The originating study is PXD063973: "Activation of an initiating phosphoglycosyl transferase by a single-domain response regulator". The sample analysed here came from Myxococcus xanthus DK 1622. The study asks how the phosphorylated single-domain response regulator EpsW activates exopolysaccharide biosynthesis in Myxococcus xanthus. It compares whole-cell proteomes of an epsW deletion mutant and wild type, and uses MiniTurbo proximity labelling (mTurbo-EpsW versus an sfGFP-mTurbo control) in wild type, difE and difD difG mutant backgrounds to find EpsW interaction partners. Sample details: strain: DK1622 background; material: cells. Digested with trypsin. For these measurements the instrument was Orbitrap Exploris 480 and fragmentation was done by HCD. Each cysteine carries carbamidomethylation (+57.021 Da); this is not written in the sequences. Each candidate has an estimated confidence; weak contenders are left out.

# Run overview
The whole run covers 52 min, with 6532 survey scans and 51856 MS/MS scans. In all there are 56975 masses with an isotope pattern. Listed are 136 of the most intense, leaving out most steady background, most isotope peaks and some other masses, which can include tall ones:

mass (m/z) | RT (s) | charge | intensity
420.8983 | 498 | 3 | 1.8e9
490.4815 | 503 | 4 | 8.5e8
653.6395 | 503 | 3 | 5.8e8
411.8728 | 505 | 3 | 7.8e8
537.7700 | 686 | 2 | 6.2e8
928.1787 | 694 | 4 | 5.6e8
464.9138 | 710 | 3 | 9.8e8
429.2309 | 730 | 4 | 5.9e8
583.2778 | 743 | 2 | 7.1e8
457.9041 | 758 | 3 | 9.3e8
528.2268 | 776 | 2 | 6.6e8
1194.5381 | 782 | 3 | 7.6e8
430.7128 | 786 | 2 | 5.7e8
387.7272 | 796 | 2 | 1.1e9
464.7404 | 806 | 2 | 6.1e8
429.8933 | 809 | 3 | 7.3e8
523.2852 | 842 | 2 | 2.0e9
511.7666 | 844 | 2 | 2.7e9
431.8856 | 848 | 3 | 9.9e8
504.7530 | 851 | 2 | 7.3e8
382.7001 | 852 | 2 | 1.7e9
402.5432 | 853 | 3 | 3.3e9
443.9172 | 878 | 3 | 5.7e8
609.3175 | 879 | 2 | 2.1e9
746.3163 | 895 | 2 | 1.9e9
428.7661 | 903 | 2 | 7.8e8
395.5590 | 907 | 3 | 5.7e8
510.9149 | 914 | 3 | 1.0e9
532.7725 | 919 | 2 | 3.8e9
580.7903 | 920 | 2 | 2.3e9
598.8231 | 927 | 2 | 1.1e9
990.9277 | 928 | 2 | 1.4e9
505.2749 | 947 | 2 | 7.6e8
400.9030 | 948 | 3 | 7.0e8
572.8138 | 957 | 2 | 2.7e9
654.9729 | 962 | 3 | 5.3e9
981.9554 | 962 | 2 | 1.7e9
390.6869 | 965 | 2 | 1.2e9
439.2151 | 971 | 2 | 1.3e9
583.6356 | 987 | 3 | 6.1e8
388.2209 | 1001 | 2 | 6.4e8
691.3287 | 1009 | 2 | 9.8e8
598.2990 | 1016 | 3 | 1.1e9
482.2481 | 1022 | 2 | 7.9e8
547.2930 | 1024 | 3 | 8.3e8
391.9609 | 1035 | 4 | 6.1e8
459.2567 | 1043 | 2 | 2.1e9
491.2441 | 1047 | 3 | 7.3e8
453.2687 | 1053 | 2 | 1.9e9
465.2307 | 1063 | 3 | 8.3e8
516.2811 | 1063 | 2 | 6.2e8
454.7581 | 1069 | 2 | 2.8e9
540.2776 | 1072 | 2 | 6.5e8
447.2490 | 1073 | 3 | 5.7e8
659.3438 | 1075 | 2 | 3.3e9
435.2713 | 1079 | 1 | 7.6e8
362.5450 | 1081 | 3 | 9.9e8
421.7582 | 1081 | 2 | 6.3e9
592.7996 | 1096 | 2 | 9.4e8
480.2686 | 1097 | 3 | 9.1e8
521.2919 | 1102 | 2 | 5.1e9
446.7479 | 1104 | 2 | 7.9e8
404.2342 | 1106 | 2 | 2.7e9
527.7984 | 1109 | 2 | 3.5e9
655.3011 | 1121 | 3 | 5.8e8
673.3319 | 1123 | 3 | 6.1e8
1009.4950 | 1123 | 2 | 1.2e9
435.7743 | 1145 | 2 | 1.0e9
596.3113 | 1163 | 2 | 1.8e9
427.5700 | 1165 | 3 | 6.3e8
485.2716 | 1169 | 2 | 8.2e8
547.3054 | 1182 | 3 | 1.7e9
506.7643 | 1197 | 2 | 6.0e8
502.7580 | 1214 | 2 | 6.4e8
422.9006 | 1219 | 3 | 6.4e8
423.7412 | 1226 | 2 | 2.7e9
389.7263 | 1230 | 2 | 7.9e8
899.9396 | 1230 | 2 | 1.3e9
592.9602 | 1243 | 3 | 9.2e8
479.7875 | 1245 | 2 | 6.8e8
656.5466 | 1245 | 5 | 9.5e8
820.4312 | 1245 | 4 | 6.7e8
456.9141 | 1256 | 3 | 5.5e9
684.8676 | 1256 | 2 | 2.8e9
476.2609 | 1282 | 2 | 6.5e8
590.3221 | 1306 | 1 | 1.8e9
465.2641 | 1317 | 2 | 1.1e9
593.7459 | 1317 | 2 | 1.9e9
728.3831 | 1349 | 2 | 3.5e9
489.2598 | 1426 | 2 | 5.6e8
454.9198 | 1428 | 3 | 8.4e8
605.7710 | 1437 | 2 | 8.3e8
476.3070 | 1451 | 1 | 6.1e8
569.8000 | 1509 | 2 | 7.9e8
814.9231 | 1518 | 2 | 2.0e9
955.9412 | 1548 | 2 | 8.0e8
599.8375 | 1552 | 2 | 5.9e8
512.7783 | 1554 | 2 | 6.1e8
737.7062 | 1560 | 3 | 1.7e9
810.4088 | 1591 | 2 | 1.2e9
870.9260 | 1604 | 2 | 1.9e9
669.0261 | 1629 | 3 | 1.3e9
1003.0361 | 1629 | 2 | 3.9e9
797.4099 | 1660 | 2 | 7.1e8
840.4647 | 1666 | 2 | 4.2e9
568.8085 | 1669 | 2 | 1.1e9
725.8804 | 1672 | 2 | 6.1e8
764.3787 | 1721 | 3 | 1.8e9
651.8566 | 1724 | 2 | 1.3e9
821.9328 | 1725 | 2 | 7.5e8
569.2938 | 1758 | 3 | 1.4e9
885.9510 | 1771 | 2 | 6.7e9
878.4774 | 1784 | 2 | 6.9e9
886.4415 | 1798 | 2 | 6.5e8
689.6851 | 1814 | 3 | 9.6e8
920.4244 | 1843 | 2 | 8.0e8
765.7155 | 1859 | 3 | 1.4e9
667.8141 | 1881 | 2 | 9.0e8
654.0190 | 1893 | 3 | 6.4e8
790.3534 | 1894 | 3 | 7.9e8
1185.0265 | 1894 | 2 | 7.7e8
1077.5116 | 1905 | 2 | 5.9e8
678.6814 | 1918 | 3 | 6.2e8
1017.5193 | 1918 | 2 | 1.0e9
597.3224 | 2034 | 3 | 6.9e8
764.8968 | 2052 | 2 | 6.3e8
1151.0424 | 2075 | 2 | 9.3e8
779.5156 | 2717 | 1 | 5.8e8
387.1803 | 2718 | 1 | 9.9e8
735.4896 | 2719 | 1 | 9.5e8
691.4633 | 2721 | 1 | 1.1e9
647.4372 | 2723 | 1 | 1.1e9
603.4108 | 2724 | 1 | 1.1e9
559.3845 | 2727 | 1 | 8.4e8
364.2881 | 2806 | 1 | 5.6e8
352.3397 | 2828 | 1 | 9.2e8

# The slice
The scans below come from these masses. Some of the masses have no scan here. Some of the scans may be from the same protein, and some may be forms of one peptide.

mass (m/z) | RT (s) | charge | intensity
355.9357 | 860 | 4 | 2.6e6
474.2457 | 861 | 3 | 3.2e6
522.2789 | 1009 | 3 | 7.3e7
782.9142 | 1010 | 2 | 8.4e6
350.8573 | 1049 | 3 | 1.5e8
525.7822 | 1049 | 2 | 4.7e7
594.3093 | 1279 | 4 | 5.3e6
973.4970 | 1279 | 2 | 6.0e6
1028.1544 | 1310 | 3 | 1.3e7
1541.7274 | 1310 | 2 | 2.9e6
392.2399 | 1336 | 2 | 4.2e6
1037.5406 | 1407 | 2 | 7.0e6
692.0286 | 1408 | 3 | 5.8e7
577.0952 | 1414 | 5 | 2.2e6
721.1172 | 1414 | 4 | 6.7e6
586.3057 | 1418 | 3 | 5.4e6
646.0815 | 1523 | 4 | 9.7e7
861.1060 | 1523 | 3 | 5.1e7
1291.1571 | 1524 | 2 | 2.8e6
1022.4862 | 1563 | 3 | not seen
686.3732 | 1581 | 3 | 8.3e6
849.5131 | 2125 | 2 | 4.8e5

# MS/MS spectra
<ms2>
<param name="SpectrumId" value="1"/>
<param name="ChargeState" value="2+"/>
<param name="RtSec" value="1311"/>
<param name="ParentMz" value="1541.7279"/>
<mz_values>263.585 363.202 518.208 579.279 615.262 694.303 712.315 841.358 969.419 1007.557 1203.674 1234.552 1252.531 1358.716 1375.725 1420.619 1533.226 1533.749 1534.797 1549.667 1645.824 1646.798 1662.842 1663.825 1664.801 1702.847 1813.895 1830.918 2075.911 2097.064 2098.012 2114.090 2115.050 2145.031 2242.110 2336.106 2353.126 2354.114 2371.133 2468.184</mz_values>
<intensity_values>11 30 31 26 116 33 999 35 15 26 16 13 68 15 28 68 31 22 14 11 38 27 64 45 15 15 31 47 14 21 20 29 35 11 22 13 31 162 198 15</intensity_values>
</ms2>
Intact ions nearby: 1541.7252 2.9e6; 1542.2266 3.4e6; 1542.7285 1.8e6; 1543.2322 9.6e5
Possible sequences: {"QVTGPADKPLPVGDSAEPAPADGAEPPPASED": 0.90}
Assigned peaks:
| m/z | ion |
|---|---|
| 363.202 | int. PPPA |
| 518.208 | y5 |
| 579.279 | int. PPPASE |
| 615.262 | y6 |
| 694.303 | y7-H2O |
| 712.315 | y7 |
| 841.358 | y8 |
| 969.419 | y10 |
| 1007.557 | b10 |
| 1203.674 | b12 |
| 1252.531 | y13 |
| 1358.716 | b14-NH3 |
| 1375.725 | b14 |
| 1420.619 | y15 |
| 1533.226 | parent-NH3^2+ |
| 1549.667 | y16 |
| 1645.824 | b17-NH3 |
| 1662.842 | b17 |
| 1813.895 | b19-NH3 |
| 1830.918 | b19 |
| 2075.911 | y22 |
| 2242.110 | b24 |
| 2353.126 | b25-H2O |
| 2354.114 | b25-NH3 |
| 2371.133 | b25 |
| 2468.184 | b26 |

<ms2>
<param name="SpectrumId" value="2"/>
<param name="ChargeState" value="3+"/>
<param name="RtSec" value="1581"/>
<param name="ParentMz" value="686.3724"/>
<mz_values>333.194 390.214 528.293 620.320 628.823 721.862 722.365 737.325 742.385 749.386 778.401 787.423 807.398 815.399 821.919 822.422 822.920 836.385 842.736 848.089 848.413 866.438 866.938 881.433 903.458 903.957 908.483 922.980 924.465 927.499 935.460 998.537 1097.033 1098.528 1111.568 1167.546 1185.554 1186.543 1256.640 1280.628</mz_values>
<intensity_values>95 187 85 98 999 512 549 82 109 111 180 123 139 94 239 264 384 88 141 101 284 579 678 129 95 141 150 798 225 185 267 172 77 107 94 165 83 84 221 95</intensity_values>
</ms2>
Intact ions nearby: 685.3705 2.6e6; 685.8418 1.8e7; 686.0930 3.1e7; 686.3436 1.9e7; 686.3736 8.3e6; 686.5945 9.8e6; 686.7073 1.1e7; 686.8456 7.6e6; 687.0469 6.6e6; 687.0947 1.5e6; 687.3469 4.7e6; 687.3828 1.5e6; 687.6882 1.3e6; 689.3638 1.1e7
Possible sequences: {"VIISFEEQLAGKDVANAPR": 0.90}
Assigned peaks:
| m/z | ion |
|---|---|
| 528.293 | y5 |
| 742.385 | y7 |
| 749.386 | y14^2+ |
| 822.920 | y15^2+ |
| 866.438 | y16^2+ |
| 866.938 | y16^2+ 13C |
| 922.980 | y17^2+ |
| 927.499 | y9 |
| 998.537 | y10 |
Looks chimeric with: VVVNHEEQYSIWPADRENALGWK (4+, m/z 685.84): y2 333.194, y3 390.214, b7 807.398, b8 935.460, b9 1098.528, b10 1185.554, y11 1256.640

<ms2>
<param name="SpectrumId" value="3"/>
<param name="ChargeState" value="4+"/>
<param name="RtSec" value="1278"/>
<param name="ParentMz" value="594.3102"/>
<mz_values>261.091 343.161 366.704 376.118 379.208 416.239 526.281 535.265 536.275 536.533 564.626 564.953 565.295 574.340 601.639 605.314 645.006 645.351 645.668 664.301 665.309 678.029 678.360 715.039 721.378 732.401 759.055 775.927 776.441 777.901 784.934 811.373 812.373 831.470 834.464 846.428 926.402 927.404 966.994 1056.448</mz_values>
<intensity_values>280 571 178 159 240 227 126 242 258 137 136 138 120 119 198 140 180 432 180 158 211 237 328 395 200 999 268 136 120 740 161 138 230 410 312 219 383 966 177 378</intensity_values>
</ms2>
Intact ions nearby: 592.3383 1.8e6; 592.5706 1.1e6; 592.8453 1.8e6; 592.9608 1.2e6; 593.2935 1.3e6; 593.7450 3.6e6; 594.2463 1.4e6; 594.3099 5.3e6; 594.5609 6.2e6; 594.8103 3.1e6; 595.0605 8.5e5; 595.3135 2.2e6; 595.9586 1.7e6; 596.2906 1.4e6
Possible sequences: {"VDQVIQHPTFGTGYVSAVRGDK": 0.90}
Assigned peaks:
| m/z | ion |
|---|---|
| 343.161 | b3 |
| 366.704 | y7^2+ |
| 379.208 | int. IQH |
| 416.239 | y8^2+ |
| 526.281 | y10^2+ |
| 564.626 | y16^3+ |
| 605.314 | y12^2+ |
| 645.006 | y18^3+ |
| 678.029 | y19^3+ |
| 678.360 | y19^3+ 13C |
| 732.401 | y7 |
| 759.055 | y21^3+ |
| 777.901 | y15^2+ |
| 831.470 | y8 |
| 846.428 | y16^2+ |
| 966.994 | y18^2+ |
Looks chimeric with: MEDFESSWR (2+, m/z 593.74): b2 261.091, b3 376.118, y4 535.265, y6 811.373, y7 926.402

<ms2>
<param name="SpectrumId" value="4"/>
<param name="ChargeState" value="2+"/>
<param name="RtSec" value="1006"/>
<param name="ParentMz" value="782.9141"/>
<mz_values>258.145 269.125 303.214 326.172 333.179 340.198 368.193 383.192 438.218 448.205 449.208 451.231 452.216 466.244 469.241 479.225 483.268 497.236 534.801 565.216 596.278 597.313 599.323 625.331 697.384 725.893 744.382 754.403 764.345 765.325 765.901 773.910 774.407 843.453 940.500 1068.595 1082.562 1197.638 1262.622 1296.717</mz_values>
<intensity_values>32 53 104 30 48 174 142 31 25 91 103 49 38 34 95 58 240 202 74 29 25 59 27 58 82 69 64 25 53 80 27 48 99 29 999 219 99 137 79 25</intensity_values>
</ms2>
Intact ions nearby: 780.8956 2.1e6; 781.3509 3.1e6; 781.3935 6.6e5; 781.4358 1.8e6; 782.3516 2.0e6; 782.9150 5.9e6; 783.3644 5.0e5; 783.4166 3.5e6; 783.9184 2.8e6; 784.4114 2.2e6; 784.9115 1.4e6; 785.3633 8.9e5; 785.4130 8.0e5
Possible sequences: {"GGGPVEKPVFNPPNR": 0.99}
Assigned peaks:
| m/z | ion |
|---|---|
| 258.145 | int. EK |
| 269.125 | b4 |
| 326.172 | int. PVE |
| 340.198 | a5 |
| 368.193 | b5 |
| 383.192 | int. GPVE |
| 466.244 | y4-NH3 |
| 469.241 | a6 |
| 479.225 | b6-H2O |
| 483.268 | y4 |
| 497.236 | b6 |
| 534.801 | y9^2+ |
| 597.313 | y5 |
| 599.323 | y10^2+ |
| 625.331 | b7 |
| 697.384 | y12^2+ |
| 725.893 | y13^2+ |
| 744.382 | y6 |
| 754.403 | y14^2+ |
| 773.910 | parent-H2O^2+ |
| 774.407 | parent-NH3^2+ |
| 843.453 | y7 |
| 940.500 | y8 |
| 1068.595 | y9 |
| 1082.562 | b11 |
| 1197.638 | y10 |
| 1296.717 | y11 |

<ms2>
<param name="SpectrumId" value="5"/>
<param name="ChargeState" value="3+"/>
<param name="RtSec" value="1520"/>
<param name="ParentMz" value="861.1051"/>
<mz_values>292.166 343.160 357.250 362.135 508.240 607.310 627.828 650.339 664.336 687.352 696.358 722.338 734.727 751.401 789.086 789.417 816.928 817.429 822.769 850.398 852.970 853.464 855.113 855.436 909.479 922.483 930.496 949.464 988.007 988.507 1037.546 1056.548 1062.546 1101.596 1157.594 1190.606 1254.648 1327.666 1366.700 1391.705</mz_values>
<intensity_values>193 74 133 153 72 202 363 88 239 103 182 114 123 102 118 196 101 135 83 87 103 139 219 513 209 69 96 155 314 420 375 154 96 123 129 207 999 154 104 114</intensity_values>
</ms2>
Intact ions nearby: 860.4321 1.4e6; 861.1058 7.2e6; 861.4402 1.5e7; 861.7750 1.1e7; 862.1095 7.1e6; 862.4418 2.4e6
Possible sequences: {"DTYKVDQVIQHPTFGTGYVSAVR": 0.99}
Assigned peaks:
| m/z | ion |
|---|---|
| 292.166 | int. YK |
| 343.160 | int. VDQ |
| 362.135 | b3-H2O |
| 508.240 | b4 |
| 607.310 | b5 |
| 627.828 | y12^2+ |
| 664.336 | b11^2+ |
| 687.352 | y13-H2O^2+ |
| 696.358 | y13^2+ |
| 722.338 | b6 |
| 734.727 | y20^3+ |
| 789.086 | y21^3+ |
| 789.417 | y21^3+ 13C |
| 816.928 | y15^2+ |
| 817.429 | y15^2+ 13C |
| 822.769 | y22^3+ |
| 850.398 | b7 |
| 855.436 | parent-NH3^3+ |
| 909.479 | y9 |
| 930.496 | y17^2+ |
| 949.464 | b8 |
| 988.007 | y18^2+ |
| 988.507 | y18^2+ 13C |
| 1037.546 | y19^2+ |
| 1056.548 | y10 |
| 1062.546 | b9 |
| 1101.596 | y20^2+ |
| 1157.594 | y11 |
| 1190.606 | b10 |
| 1254.648 | y12 |
| 1327.666 | b11 |
| 1391.705 | y13 |

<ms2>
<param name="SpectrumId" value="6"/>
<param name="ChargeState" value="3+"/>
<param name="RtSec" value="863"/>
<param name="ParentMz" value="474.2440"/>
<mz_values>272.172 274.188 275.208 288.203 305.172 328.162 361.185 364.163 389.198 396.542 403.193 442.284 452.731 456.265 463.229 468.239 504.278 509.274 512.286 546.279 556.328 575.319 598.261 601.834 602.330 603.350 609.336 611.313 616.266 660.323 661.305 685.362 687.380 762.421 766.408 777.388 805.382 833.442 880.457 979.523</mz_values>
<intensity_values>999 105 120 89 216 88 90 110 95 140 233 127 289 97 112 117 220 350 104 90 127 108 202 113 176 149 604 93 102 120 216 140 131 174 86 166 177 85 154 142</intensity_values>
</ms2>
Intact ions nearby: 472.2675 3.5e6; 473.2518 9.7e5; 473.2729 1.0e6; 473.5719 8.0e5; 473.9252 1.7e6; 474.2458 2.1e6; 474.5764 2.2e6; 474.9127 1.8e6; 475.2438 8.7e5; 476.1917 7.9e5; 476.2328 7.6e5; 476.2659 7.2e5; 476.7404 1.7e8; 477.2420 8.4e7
Possible sequences: {"EKDWGPVPHEVK": 0.90}
Assigned peaks:
| m/z | ion |
|---|---|
| 305.172 | y5^2+ |
| 468.239 | parent-H2O^3+ |
| 512.286 | y4 |
| 598.261 | b5-H2O |
| 609.336 | y5 |
| 616.266 | b5 |

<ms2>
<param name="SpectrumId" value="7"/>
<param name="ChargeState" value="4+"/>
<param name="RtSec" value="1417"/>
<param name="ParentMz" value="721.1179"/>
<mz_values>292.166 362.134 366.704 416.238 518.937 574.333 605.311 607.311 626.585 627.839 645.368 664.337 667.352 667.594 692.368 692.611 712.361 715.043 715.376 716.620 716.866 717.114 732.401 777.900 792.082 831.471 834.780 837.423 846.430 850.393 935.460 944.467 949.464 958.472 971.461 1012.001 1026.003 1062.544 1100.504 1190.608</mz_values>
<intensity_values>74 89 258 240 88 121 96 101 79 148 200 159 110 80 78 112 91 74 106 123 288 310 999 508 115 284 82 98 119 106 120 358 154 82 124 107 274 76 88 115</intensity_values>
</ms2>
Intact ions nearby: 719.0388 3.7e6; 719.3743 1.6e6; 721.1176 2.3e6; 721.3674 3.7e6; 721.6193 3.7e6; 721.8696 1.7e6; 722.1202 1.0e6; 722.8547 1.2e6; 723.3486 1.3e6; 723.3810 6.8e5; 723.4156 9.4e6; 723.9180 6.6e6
Relative to scan 5, this peptide measures about 300.15 Da heavier. Recurring here: that scan's b5, b7, b8, b9, b10 and b11^2+. Shifted by that mass, divided by the ion's charge: scan 5's y12^2+ to 777.900 (y15^2+ here), y13^2+ to 846.430 (y16^2+ here), y20^3+ to 834.780 (y23^3+ here).
Possible sequences: {"DTYKVDQVIQHPTFGTGYVSAVRGDK": 0.99}
Assigned peaks:
| m/z | ion |
|---|---|
| 292.166 | int. YK |
| 362.134 | b3-H2O |
| 366.704 | y7^2+ |
| 416.238 | y8^2+ |
| 518.937 | y15^3+ |
| 574.333 | y5 |
| 605.311 | y12^2+ |
| 607.311 | b5 |
| 645.368 | y6 |
| 664.337 | b11^2+ |
| 715.376 | y7-NH3 |
| 716.620 | parent-H2O^4+ |
| 716.866 | parent-NH3^4+ |
| 717.114 | parent-NH3^4+ 13C |
| 732.401 | y7 |
| 777.900 | y15^2+ |
| 792.082 | y22^3+ |
| 831.471 | y8 |
| 834.780 | y23^3+ |
| 837.423 | y16-H2O^2+ |
| 846.430 | y16^2+ |
| 850.393 | b7 |
| 935.460 | b17-H2O^2+ |
| 944.467 | b17^2+ |
| 949.464 | b8 |
| 1026.003 | b18^2+ |
| 1062.544 | b9 |
| 1190.608 | b10 |

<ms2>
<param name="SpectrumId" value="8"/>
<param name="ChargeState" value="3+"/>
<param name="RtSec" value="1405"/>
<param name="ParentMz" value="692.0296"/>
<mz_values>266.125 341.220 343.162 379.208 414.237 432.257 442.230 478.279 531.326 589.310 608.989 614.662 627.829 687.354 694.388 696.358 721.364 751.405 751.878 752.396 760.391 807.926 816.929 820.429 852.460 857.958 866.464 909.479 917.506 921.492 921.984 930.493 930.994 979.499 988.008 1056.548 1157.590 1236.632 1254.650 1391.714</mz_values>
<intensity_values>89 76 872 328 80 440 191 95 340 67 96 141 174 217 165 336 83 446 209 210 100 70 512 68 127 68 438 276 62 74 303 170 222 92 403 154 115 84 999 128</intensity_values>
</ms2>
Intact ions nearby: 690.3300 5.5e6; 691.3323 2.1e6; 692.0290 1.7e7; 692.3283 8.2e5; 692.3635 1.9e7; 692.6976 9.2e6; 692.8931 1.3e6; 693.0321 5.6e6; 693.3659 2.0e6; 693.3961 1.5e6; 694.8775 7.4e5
Compared with scan 3, this peptide measures about 300.14 Da lighter. The peaks in common include that scan's b3. Shifted by that mass, divided by the ion's charge: that scan's y7 to 432.257 (y4 here), y8 to 531.326 (y5 here), y15^2+ to 627.829 (y12^2+ here), y16^2+ to 696.358 (y13^2+ here), y18^2+ to 816.929 (y15^2+ here).
Possible sequences: {"VDQVIQHPTFGTGYVSAVR": 0.99}
Assigned peaks:
| m/z | ion |
|---|---|
| 266.125 | int. QH |
| 341.220 | int. QVI |
| 343.162 | b3 |
| 379.208 | int. IQH |
| 414.237 | a4 |
| 432.257 | y4 |
| 442.230 | b4 |
| 478.279 | int. VIQH |
| 531.326 | y5 |
| 627.829 | y12^2+ |
| 687.354 | y13-H2O^2+ |
| 694.388 | y6 |
| 696.358 | y13^2+ |
| 751.405 | y7 |
| 751.878 | y14-NH3^2+ |
| 760.391 | y14^2+ |
| 807.926 | y15-H2O^2+ |
| 816.929 | y15^2+ |
| 820.429 | b7 |
| 852.460 | y8 |
| 857.958 | y16-NH3^2+ |
| 866.464 | y16^2+ |
| 909.479 | y9 |
| 921.492 | y17-H2O^2+ |
| 921.984 | y17-NH3^2+ |
| 930.493 | y17^2+ |
| 930.994 | y17^2+ 13C |
| 979.499 | y18-NH3^2+ |
| 988.008 | y18^2+ |
| 1056.548 | y10 |
| 1157.590 | y11 |
| 1236.632 | y12-H2O |
| 1254.650 | y12 |
| 1391.714 | y13 |

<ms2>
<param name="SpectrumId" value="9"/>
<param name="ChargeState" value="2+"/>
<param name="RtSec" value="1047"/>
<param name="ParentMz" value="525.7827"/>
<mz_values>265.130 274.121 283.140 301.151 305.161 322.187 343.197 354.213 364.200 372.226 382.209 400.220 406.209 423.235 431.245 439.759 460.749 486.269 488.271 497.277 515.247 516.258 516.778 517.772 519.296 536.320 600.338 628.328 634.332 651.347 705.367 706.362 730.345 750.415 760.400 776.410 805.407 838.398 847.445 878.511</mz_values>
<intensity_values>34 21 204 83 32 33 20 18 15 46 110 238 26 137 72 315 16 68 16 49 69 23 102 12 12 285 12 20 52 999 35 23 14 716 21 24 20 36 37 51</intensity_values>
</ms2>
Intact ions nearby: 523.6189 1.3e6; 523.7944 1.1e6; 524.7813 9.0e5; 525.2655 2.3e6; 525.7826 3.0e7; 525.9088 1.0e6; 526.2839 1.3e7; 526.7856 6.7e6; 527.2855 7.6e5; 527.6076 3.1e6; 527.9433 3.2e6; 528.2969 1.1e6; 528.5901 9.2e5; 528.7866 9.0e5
Possible sequences: {"GDKVDITFR": 0.99}
Assigned peaks:
| m/z | ion |
|---|---|
| 283.140 | b3-H2O |
| 301.151 | b3 |
| 305.161 | y2-NH3 |
| 322.187 | y2 |
| 343.197 | int. DKV |
| 372.226 | a4 |
| 382.209 | b4-H2O |
| 400.220 | b4 |
| 406.209 | y3-NH3 |
| 423.235 | y3 |
| 431.245 | y7-NH3^2+ |
| 439.759 | y7^2+ |
| 488.271 | y8-H2O^2+ |
| 497.277 | y8^2+ |
| 515.247 | b5 |
| 516.778 | parent-H2O^2+ |
| 519.296 | y4-NH3 |
| 536.320 | y4 |
| 600.338 | a6 |
| 628.328 | b6 |
| 651.347 | y5 |
| 750.415 | y6 |
| 878.511 | y7 |

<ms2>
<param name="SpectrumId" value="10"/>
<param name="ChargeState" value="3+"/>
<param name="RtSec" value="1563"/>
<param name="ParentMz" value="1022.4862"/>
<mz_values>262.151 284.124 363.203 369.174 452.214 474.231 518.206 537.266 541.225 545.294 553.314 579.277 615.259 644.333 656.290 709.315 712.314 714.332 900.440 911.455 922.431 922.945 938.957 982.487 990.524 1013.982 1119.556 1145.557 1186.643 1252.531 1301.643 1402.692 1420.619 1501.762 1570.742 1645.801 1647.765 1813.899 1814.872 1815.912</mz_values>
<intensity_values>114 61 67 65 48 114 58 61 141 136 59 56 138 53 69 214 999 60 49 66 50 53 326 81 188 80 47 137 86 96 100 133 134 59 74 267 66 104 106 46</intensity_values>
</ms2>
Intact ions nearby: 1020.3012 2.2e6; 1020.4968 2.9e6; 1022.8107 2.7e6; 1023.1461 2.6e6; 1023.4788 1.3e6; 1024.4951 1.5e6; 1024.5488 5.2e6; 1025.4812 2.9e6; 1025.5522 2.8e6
Against scan 1, the neutral mass is about 17.00 Da lighter. Recurring here: scan 1's y5, y6, y7, y13 and y15. Moved by the same mass: scan 1's b12 to 1186.643, b19 to 1813.899.
Possible sequences: {"(pyro)-QVTGPADKPLPVGDSAEPAPADGAEPPPASED": 0.90}
Assigned peaks:
| m/z | ion |
|---|---|
| 284.124 | int. PAD |
| 363.203 | int. PPPA |
| 369.174 | b4 |
| 452.214 | int. PAPAD |
| 518.206 | y5 |
| 537.266 | b6 |
| 541.225 | int. PADGAE |
| 579.277 | int. PPPASE |
| 615.259 | y6 |
| 712.314 | y7 |
| 982.487 | b21-H2O^2+ |
| 990.524 | b10 |
| 1186.643 | b12 |
| 1252.531 | y13 |
| 1420.619 | y15 |
| 1645.801 | b17 |
| 1813.899 | b19 |

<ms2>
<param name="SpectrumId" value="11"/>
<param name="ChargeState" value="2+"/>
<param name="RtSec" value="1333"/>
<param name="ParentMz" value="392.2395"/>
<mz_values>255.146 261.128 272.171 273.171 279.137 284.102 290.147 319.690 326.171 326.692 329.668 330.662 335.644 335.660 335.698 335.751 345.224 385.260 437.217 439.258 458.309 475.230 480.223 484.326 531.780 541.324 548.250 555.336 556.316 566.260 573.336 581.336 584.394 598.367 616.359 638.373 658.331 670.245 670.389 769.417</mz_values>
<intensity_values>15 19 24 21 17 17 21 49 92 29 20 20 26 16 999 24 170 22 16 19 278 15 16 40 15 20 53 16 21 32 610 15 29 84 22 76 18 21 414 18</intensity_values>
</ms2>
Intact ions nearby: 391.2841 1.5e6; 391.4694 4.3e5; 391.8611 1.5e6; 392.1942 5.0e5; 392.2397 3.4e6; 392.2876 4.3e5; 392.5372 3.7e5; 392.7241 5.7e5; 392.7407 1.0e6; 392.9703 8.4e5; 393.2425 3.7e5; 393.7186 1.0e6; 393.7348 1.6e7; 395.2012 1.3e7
Possible sequences: {"LPDIIGR": 0.90}
Assigned peaks:
| m/z | ion |
|---|---|
| 326.171 | b3 |
| 326.692 | y6-H2O^2+ |
| 335.698 | y6^2+ |
| 345.224 | y3 |
| 439.258 | b4 |
| 458.309 | y4 |
| 573.336 | y5 |
| 670.389 | y6 |

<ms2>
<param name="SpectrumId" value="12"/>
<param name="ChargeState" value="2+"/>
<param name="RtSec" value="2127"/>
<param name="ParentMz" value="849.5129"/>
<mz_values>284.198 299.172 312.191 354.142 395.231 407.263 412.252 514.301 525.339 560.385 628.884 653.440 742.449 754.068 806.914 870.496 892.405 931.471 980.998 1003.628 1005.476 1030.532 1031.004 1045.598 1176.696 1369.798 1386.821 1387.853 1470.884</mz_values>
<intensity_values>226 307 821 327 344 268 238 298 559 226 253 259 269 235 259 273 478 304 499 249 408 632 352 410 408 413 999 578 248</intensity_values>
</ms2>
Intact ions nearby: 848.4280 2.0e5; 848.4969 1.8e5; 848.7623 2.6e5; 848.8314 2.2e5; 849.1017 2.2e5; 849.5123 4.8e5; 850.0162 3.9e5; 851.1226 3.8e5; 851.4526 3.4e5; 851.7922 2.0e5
Possible sequences: {"QVALLKPPTVEPLPVP": 0.99}
Assigned peaks:
| m/z | ion |
|---|---|
| 284.198 | int. VAL |
| 299.172 | b3 |
| 312.191 | y3 |
| 395.231 | b4-NH3 |
| 407.263 | y4-H2O |
| 412.252 | b4 |
| 525.339 | b5 |
| 653.440 | b6 |
| 742.449 | b14^2+ |
| 1045.598 | y10 |
| 1176.696 | b11 |
| 1369.798 | b13-NH3 |
| 1386.821 | b13 |
| 1470.884 | y14 |

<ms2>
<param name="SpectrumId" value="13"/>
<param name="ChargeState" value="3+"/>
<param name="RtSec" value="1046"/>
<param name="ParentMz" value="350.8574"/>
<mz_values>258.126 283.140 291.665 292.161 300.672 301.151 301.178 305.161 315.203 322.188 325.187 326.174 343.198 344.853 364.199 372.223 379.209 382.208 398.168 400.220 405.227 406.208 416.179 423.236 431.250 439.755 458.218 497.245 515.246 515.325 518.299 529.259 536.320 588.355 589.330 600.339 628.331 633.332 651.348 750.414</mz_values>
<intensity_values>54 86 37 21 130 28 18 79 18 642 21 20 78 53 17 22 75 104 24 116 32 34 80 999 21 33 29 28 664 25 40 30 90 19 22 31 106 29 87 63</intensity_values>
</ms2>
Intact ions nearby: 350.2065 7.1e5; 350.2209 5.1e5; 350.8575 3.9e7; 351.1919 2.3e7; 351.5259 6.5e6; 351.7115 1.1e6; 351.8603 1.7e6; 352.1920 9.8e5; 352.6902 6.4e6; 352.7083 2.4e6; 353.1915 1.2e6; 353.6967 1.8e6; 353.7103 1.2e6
Same neutral mass as scan 9, in a different charge state and at about the same time. The peaks in common include scan 9's b5, b6, y2, y3, y4, y5, y6 and y7^2+.
Possible sequences: {"GDKVDITFR": 0.99}
Assigned peaks:
| m/z | ion |
|---|---|
| 258.126 | b5^2+ |
| 283.140 | b3-H2O |
| 301.151 | b3 |
| 305.161 | y2-NH3 |
| 322.188 | y2 |
| 326.174 | y5^2+ |
| 343.198 | int. DKV |
| 344.853 | parent-H2O^3+ |
| 372.223 | a4 |
| 382.208 | b4-H2O |
| 400.220 | b4 |
| 405.227 | y3-H2O |
| 406.208 | y3-NH3 |
| 423.236 | y3 |
| 431.250 | y7-NH3^2+ |
| 439.755 | y7^2+ |
| 515.246 | b5 |
| 536.320 | y4 |
| 600.339 | a6 |
| 628.331 | b6 |
| 633.332 | y5-H2O |
| 651.348 | y5 |
| 750.414 | y6 |

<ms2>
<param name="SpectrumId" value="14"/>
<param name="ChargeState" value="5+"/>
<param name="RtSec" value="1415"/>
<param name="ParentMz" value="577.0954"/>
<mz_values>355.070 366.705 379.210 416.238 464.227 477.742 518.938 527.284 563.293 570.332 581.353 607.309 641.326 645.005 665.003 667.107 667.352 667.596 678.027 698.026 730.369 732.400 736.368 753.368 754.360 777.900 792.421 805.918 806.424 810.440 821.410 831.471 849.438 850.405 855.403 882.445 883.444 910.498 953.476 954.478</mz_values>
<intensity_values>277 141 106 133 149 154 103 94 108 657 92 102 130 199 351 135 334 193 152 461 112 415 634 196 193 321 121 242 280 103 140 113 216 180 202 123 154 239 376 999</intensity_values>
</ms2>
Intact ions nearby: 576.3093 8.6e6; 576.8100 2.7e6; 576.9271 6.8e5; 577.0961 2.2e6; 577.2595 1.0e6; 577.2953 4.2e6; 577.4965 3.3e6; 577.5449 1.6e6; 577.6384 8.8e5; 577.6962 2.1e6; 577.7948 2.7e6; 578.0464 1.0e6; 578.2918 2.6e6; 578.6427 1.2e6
The same neutral mass as scan 7, in a different charge state and at about the same time. The peaks in common include scan 7's b5, b7, y7, y7^2+, y8, y8^2+, y15^2+ and y15^3+.
Possible sequences: {"DTYKVDQVIQHPTFGTGYVSAVRGDK": 0.60}
Assigned peaks:
| m/z | ion |
|---|---|
| 366.705 | y7^2+ |
| 416.238 | y8^2+ |
| 518.938 | y15^3+ |
| 607.309 | b5 |
| 645.005 | y18^3+ |
| 678.027 | y19^3+ |
| 732.400 | y7 |
| 777.900 | y15^2+ |
| 831.471 | y8 |
| 850.405 | b7 |

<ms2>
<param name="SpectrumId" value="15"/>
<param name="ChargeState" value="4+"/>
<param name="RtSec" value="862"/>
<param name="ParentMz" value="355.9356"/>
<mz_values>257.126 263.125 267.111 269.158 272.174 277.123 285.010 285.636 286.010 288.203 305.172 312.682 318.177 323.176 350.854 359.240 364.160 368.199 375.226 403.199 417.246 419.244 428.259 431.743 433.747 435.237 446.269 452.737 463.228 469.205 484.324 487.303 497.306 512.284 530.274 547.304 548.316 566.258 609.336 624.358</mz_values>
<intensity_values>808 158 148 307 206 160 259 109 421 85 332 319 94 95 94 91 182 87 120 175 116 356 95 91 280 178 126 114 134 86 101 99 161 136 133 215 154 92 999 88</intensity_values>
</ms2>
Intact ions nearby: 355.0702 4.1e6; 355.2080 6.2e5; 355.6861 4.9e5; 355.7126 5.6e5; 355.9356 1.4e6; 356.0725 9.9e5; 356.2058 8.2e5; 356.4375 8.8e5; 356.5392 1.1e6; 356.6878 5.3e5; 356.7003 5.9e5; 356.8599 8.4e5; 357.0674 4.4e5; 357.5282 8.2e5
Same neutral mass as scan 6, in a different charge state and at about the same time. The peaks in common include that scan's y4, y5 and y5^2+.
Possible sequences: {"EKDWGPVPHEVK": 0.90}
Assigned peaks:
| m/z | ion |
|---|---|
| 269.158 | y7^3+ |
| 305.172 | y5^2+ |
| 364.160 | int. PHE |
| 375.226 | y3 |
| 431.743 | y8^2+ |
| 463.228 | int. VPHE |
| 512.284 | y4 |
| 609.336 | y5 |

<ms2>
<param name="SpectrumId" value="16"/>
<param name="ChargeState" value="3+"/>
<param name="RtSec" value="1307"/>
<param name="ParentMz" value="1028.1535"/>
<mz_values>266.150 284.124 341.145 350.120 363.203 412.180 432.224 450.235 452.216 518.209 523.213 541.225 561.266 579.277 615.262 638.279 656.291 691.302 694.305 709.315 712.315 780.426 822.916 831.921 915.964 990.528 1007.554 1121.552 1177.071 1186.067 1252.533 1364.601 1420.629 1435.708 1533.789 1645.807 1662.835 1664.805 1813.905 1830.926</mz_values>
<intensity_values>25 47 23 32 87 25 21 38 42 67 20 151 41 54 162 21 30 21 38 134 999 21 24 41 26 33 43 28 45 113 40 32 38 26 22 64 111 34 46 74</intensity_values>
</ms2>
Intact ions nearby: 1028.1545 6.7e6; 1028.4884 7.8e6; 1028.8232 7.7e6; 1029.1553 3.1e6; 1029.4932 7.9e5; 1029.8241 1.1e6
Same neutral mass as scan 1, at another charge and at about the same time. Shared peaks include scan 1's b10, b17, b19, y5, y6, y7, y13 and y15.
Possible sequences: {"QVTGPADKPLPVGDSAEPAPADGAEPPPASED": 0.90}
Assigned peaks:
| m/z | ion |
|---|---|
| 266.150 | int. PAP |
| 284.124 | int. PAD |
| 341.145 | int. GPAD |
| 350.120 | y3 |
| 363.203 | int. PPPA |
| 412.180 | int. PADGA |
| 450.235 | int. PPPAS |
| 452.216 | int. PAPAD |
| 518.209 | y5 |
| 541.225 | int. PADGAE |
| 579.277 | int. PPPASE |
| 615.262 | y6 |
| 694.305 | y7-H2O |
| 712.315 | y7 |
| 822.916 | b17-H2O^2+ |
| 831.921 | b17^2+ |
| 915.964 | b19^2+ |
| 990.528 | b10-NH3 |
| 1007.554 | b10 |
| 1121.552 | b24^2+ |
| 1177.071 | b25-H2O^2+ |
| 1186.067 | b25^2+ |
| 1252.533 | y13 |
| 1420.629 | y15 |
| 1533.789 | b16 |
| 1645.807 | b17-NH3 |
| 1662.835 | b17 |
| 1813.905 | b19-NH3 |
| 1830.926 | b19 |

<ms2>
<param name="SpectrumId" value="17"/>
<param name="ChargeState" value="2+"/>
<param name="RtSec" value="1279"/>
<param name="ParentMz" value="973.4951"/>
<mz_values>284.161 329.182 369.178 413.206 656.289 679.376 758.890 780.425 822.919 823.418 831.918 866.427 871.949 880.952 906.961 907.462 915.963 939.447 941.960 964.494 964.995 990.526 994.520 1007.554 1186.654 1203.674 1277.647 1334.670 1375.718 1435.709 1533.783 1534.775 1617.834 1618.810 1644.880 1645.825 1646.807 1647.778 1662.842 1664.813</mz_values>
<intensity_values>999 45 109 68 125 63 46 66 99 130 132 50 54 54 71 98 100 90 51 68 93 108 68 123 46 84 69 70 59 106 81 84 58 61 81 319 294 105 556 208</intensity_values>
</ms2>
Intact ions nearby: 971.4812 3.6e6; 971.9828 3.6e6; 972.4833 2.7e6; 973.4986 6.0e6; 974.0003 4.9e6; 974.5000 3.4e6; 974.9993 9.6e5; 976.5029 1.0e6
Relative to scan 16, the neutral mass is about 1136.46 Da lighter. Recurring here: scan 16's b10, b16, b17, b17^2+ and b19^2+. Moved by the same mass: scan 16's y15 to 284.161 (y3 here).
Possible sequences: {"QVTGPADKPLPVGDSAEPAP": 0.90}
Assigned peaks:
| m/z | ion |
|---|---|
| 284.161 | y3 |
| 329.182 | b3 |
| 369.178 | b4-NH3 |
| 413.206 | y4 |
| 758.890 | b16-NH3^2+ |
| 822.919 | b17-H2O^2+ |
| 823.418 | b17-NH3^2+ |
| 831.918 | b17^2+ |
| 871.949 | b18-NH3^2+ |
| 906.961 | b19-H2O^2+ |
| 907.462 | b19-NH3^2+ |
| 915.963 | b19^2+ |
| 939.447 | y10 |
| 964.494 | parent-H2O^2+ |
| 964.995 | parent-NH3^2+ |
| 990.526 | b10-NH3 |
| 1007.554 | b10 |
| 1186.654 | b12-NH3 |
| 1203.674 | b12 |
| 1375.718 | b14 |
| 1533.783 | b16 |
| 1534.775 | b16 13C |
| 1617.834 | y17 |
| 1645.825 | b17-NH3 |
| 1662.842 | b17 |

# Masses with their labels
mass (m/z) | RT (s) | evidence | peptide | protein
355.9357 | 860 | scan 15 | EKDWGPVPHEVK | miaB
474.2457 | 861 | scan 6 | EKDWGPVPHEVK | miaB
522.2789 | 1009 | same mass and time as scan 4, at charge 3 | GGGPVEKPVFNPPNR | Uncharacterized protein (Q1D621)
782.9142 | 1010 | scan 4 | GGGPVEKPVFNPPNR | Uncharacterized protein (Q1D621)
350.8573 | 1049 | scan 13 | GDKVDITFR | Uncharacterized protein (Q1D621)
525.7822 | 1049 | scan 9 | GDKVDITFR | Uncharacterized protein (Q1D621)
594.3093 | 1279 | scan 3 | VDQVIQHPTFGTGYVSAVRGDK | Uncharacterized protein (Q1D621)
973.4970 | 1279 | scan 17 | QVTGPADKPLPVGDSAEPAP | Uncharacterized protein (Q1D621)
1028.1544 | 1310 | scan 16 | QVTGPADKPLPVGDSAEPAPADGAEPPPASED | Uncharacterized protein (Q1D621)
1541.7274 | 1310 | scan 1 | QVTGPADKPLPVGDSAEPAPADGAEPPPASED | Uncharacterized protein (Q1D621)
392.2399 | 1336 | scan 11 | LPDIIGR | miaB
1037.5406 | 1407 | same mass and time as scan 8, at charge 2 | VDQVIQHPTFGTGYVSAVR | Uncharacterized protein (Q1D621)
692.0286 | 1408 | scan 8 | VDQVIQHPTFGTGYVSAVR | Uncharacterized protein (Q1D621)
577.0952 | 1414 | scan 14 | DTYKVDQVIQHPTFGTGYVSAVRGDK (uncertain) | Uncharacterized protein (Q1D621), if the peptide is right
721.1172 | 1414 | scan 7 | DTYKVDQVIQHPTFGTGYVSAVRGDK | Uncharacterized protein (Q1D621)
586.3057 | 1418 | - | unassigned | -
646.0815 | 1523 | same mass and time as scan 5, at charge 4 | DTYKVDQVIQHPTFGTGYVSAVR | Uncharacterized protein (Q1D621)
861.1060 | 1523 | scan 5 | DTYKVDQVIQHPTFGTGYVSAVR | Uncharacterized protein (Q1D621)
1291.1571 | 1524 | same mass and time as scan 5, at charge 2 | DTYKVDQVIQHPTFGTGYVSAVR | Uncharacterized protein (Q1D621)
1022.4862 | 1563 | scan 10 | (pyro)-QVTGPADKPLPVGDSAEPAPADGAEPPPASED | Uncharacterized protein (Q1D621)
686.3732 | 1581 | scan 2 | VIISFEEQLAGKDVANAPR | Uncharacterized protein (Q1D621)
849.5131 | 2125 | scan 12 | QVALLKPPTVEPLPVP | miaB

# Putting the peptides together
- Scans 1, 2, 3, 4, 5, 7, 8, 9, 10, 13, 16 and 17: 9 peptides of Uncharacterized protein (MXAN_3716, Q1D621). These scans cover residues 126-144, 149-180 and 191-237 of its 237 residues. Scan 14 may belong here too.
- Scans 6, 11, 12 and 15: 3 peptides of tRNA-2-methylthio-N(6)-dimethylallyladenosine synthase (miaB, Q1D5V7). These scans cover residues 108-114, 344-355 and 435-450 of its 462 residues.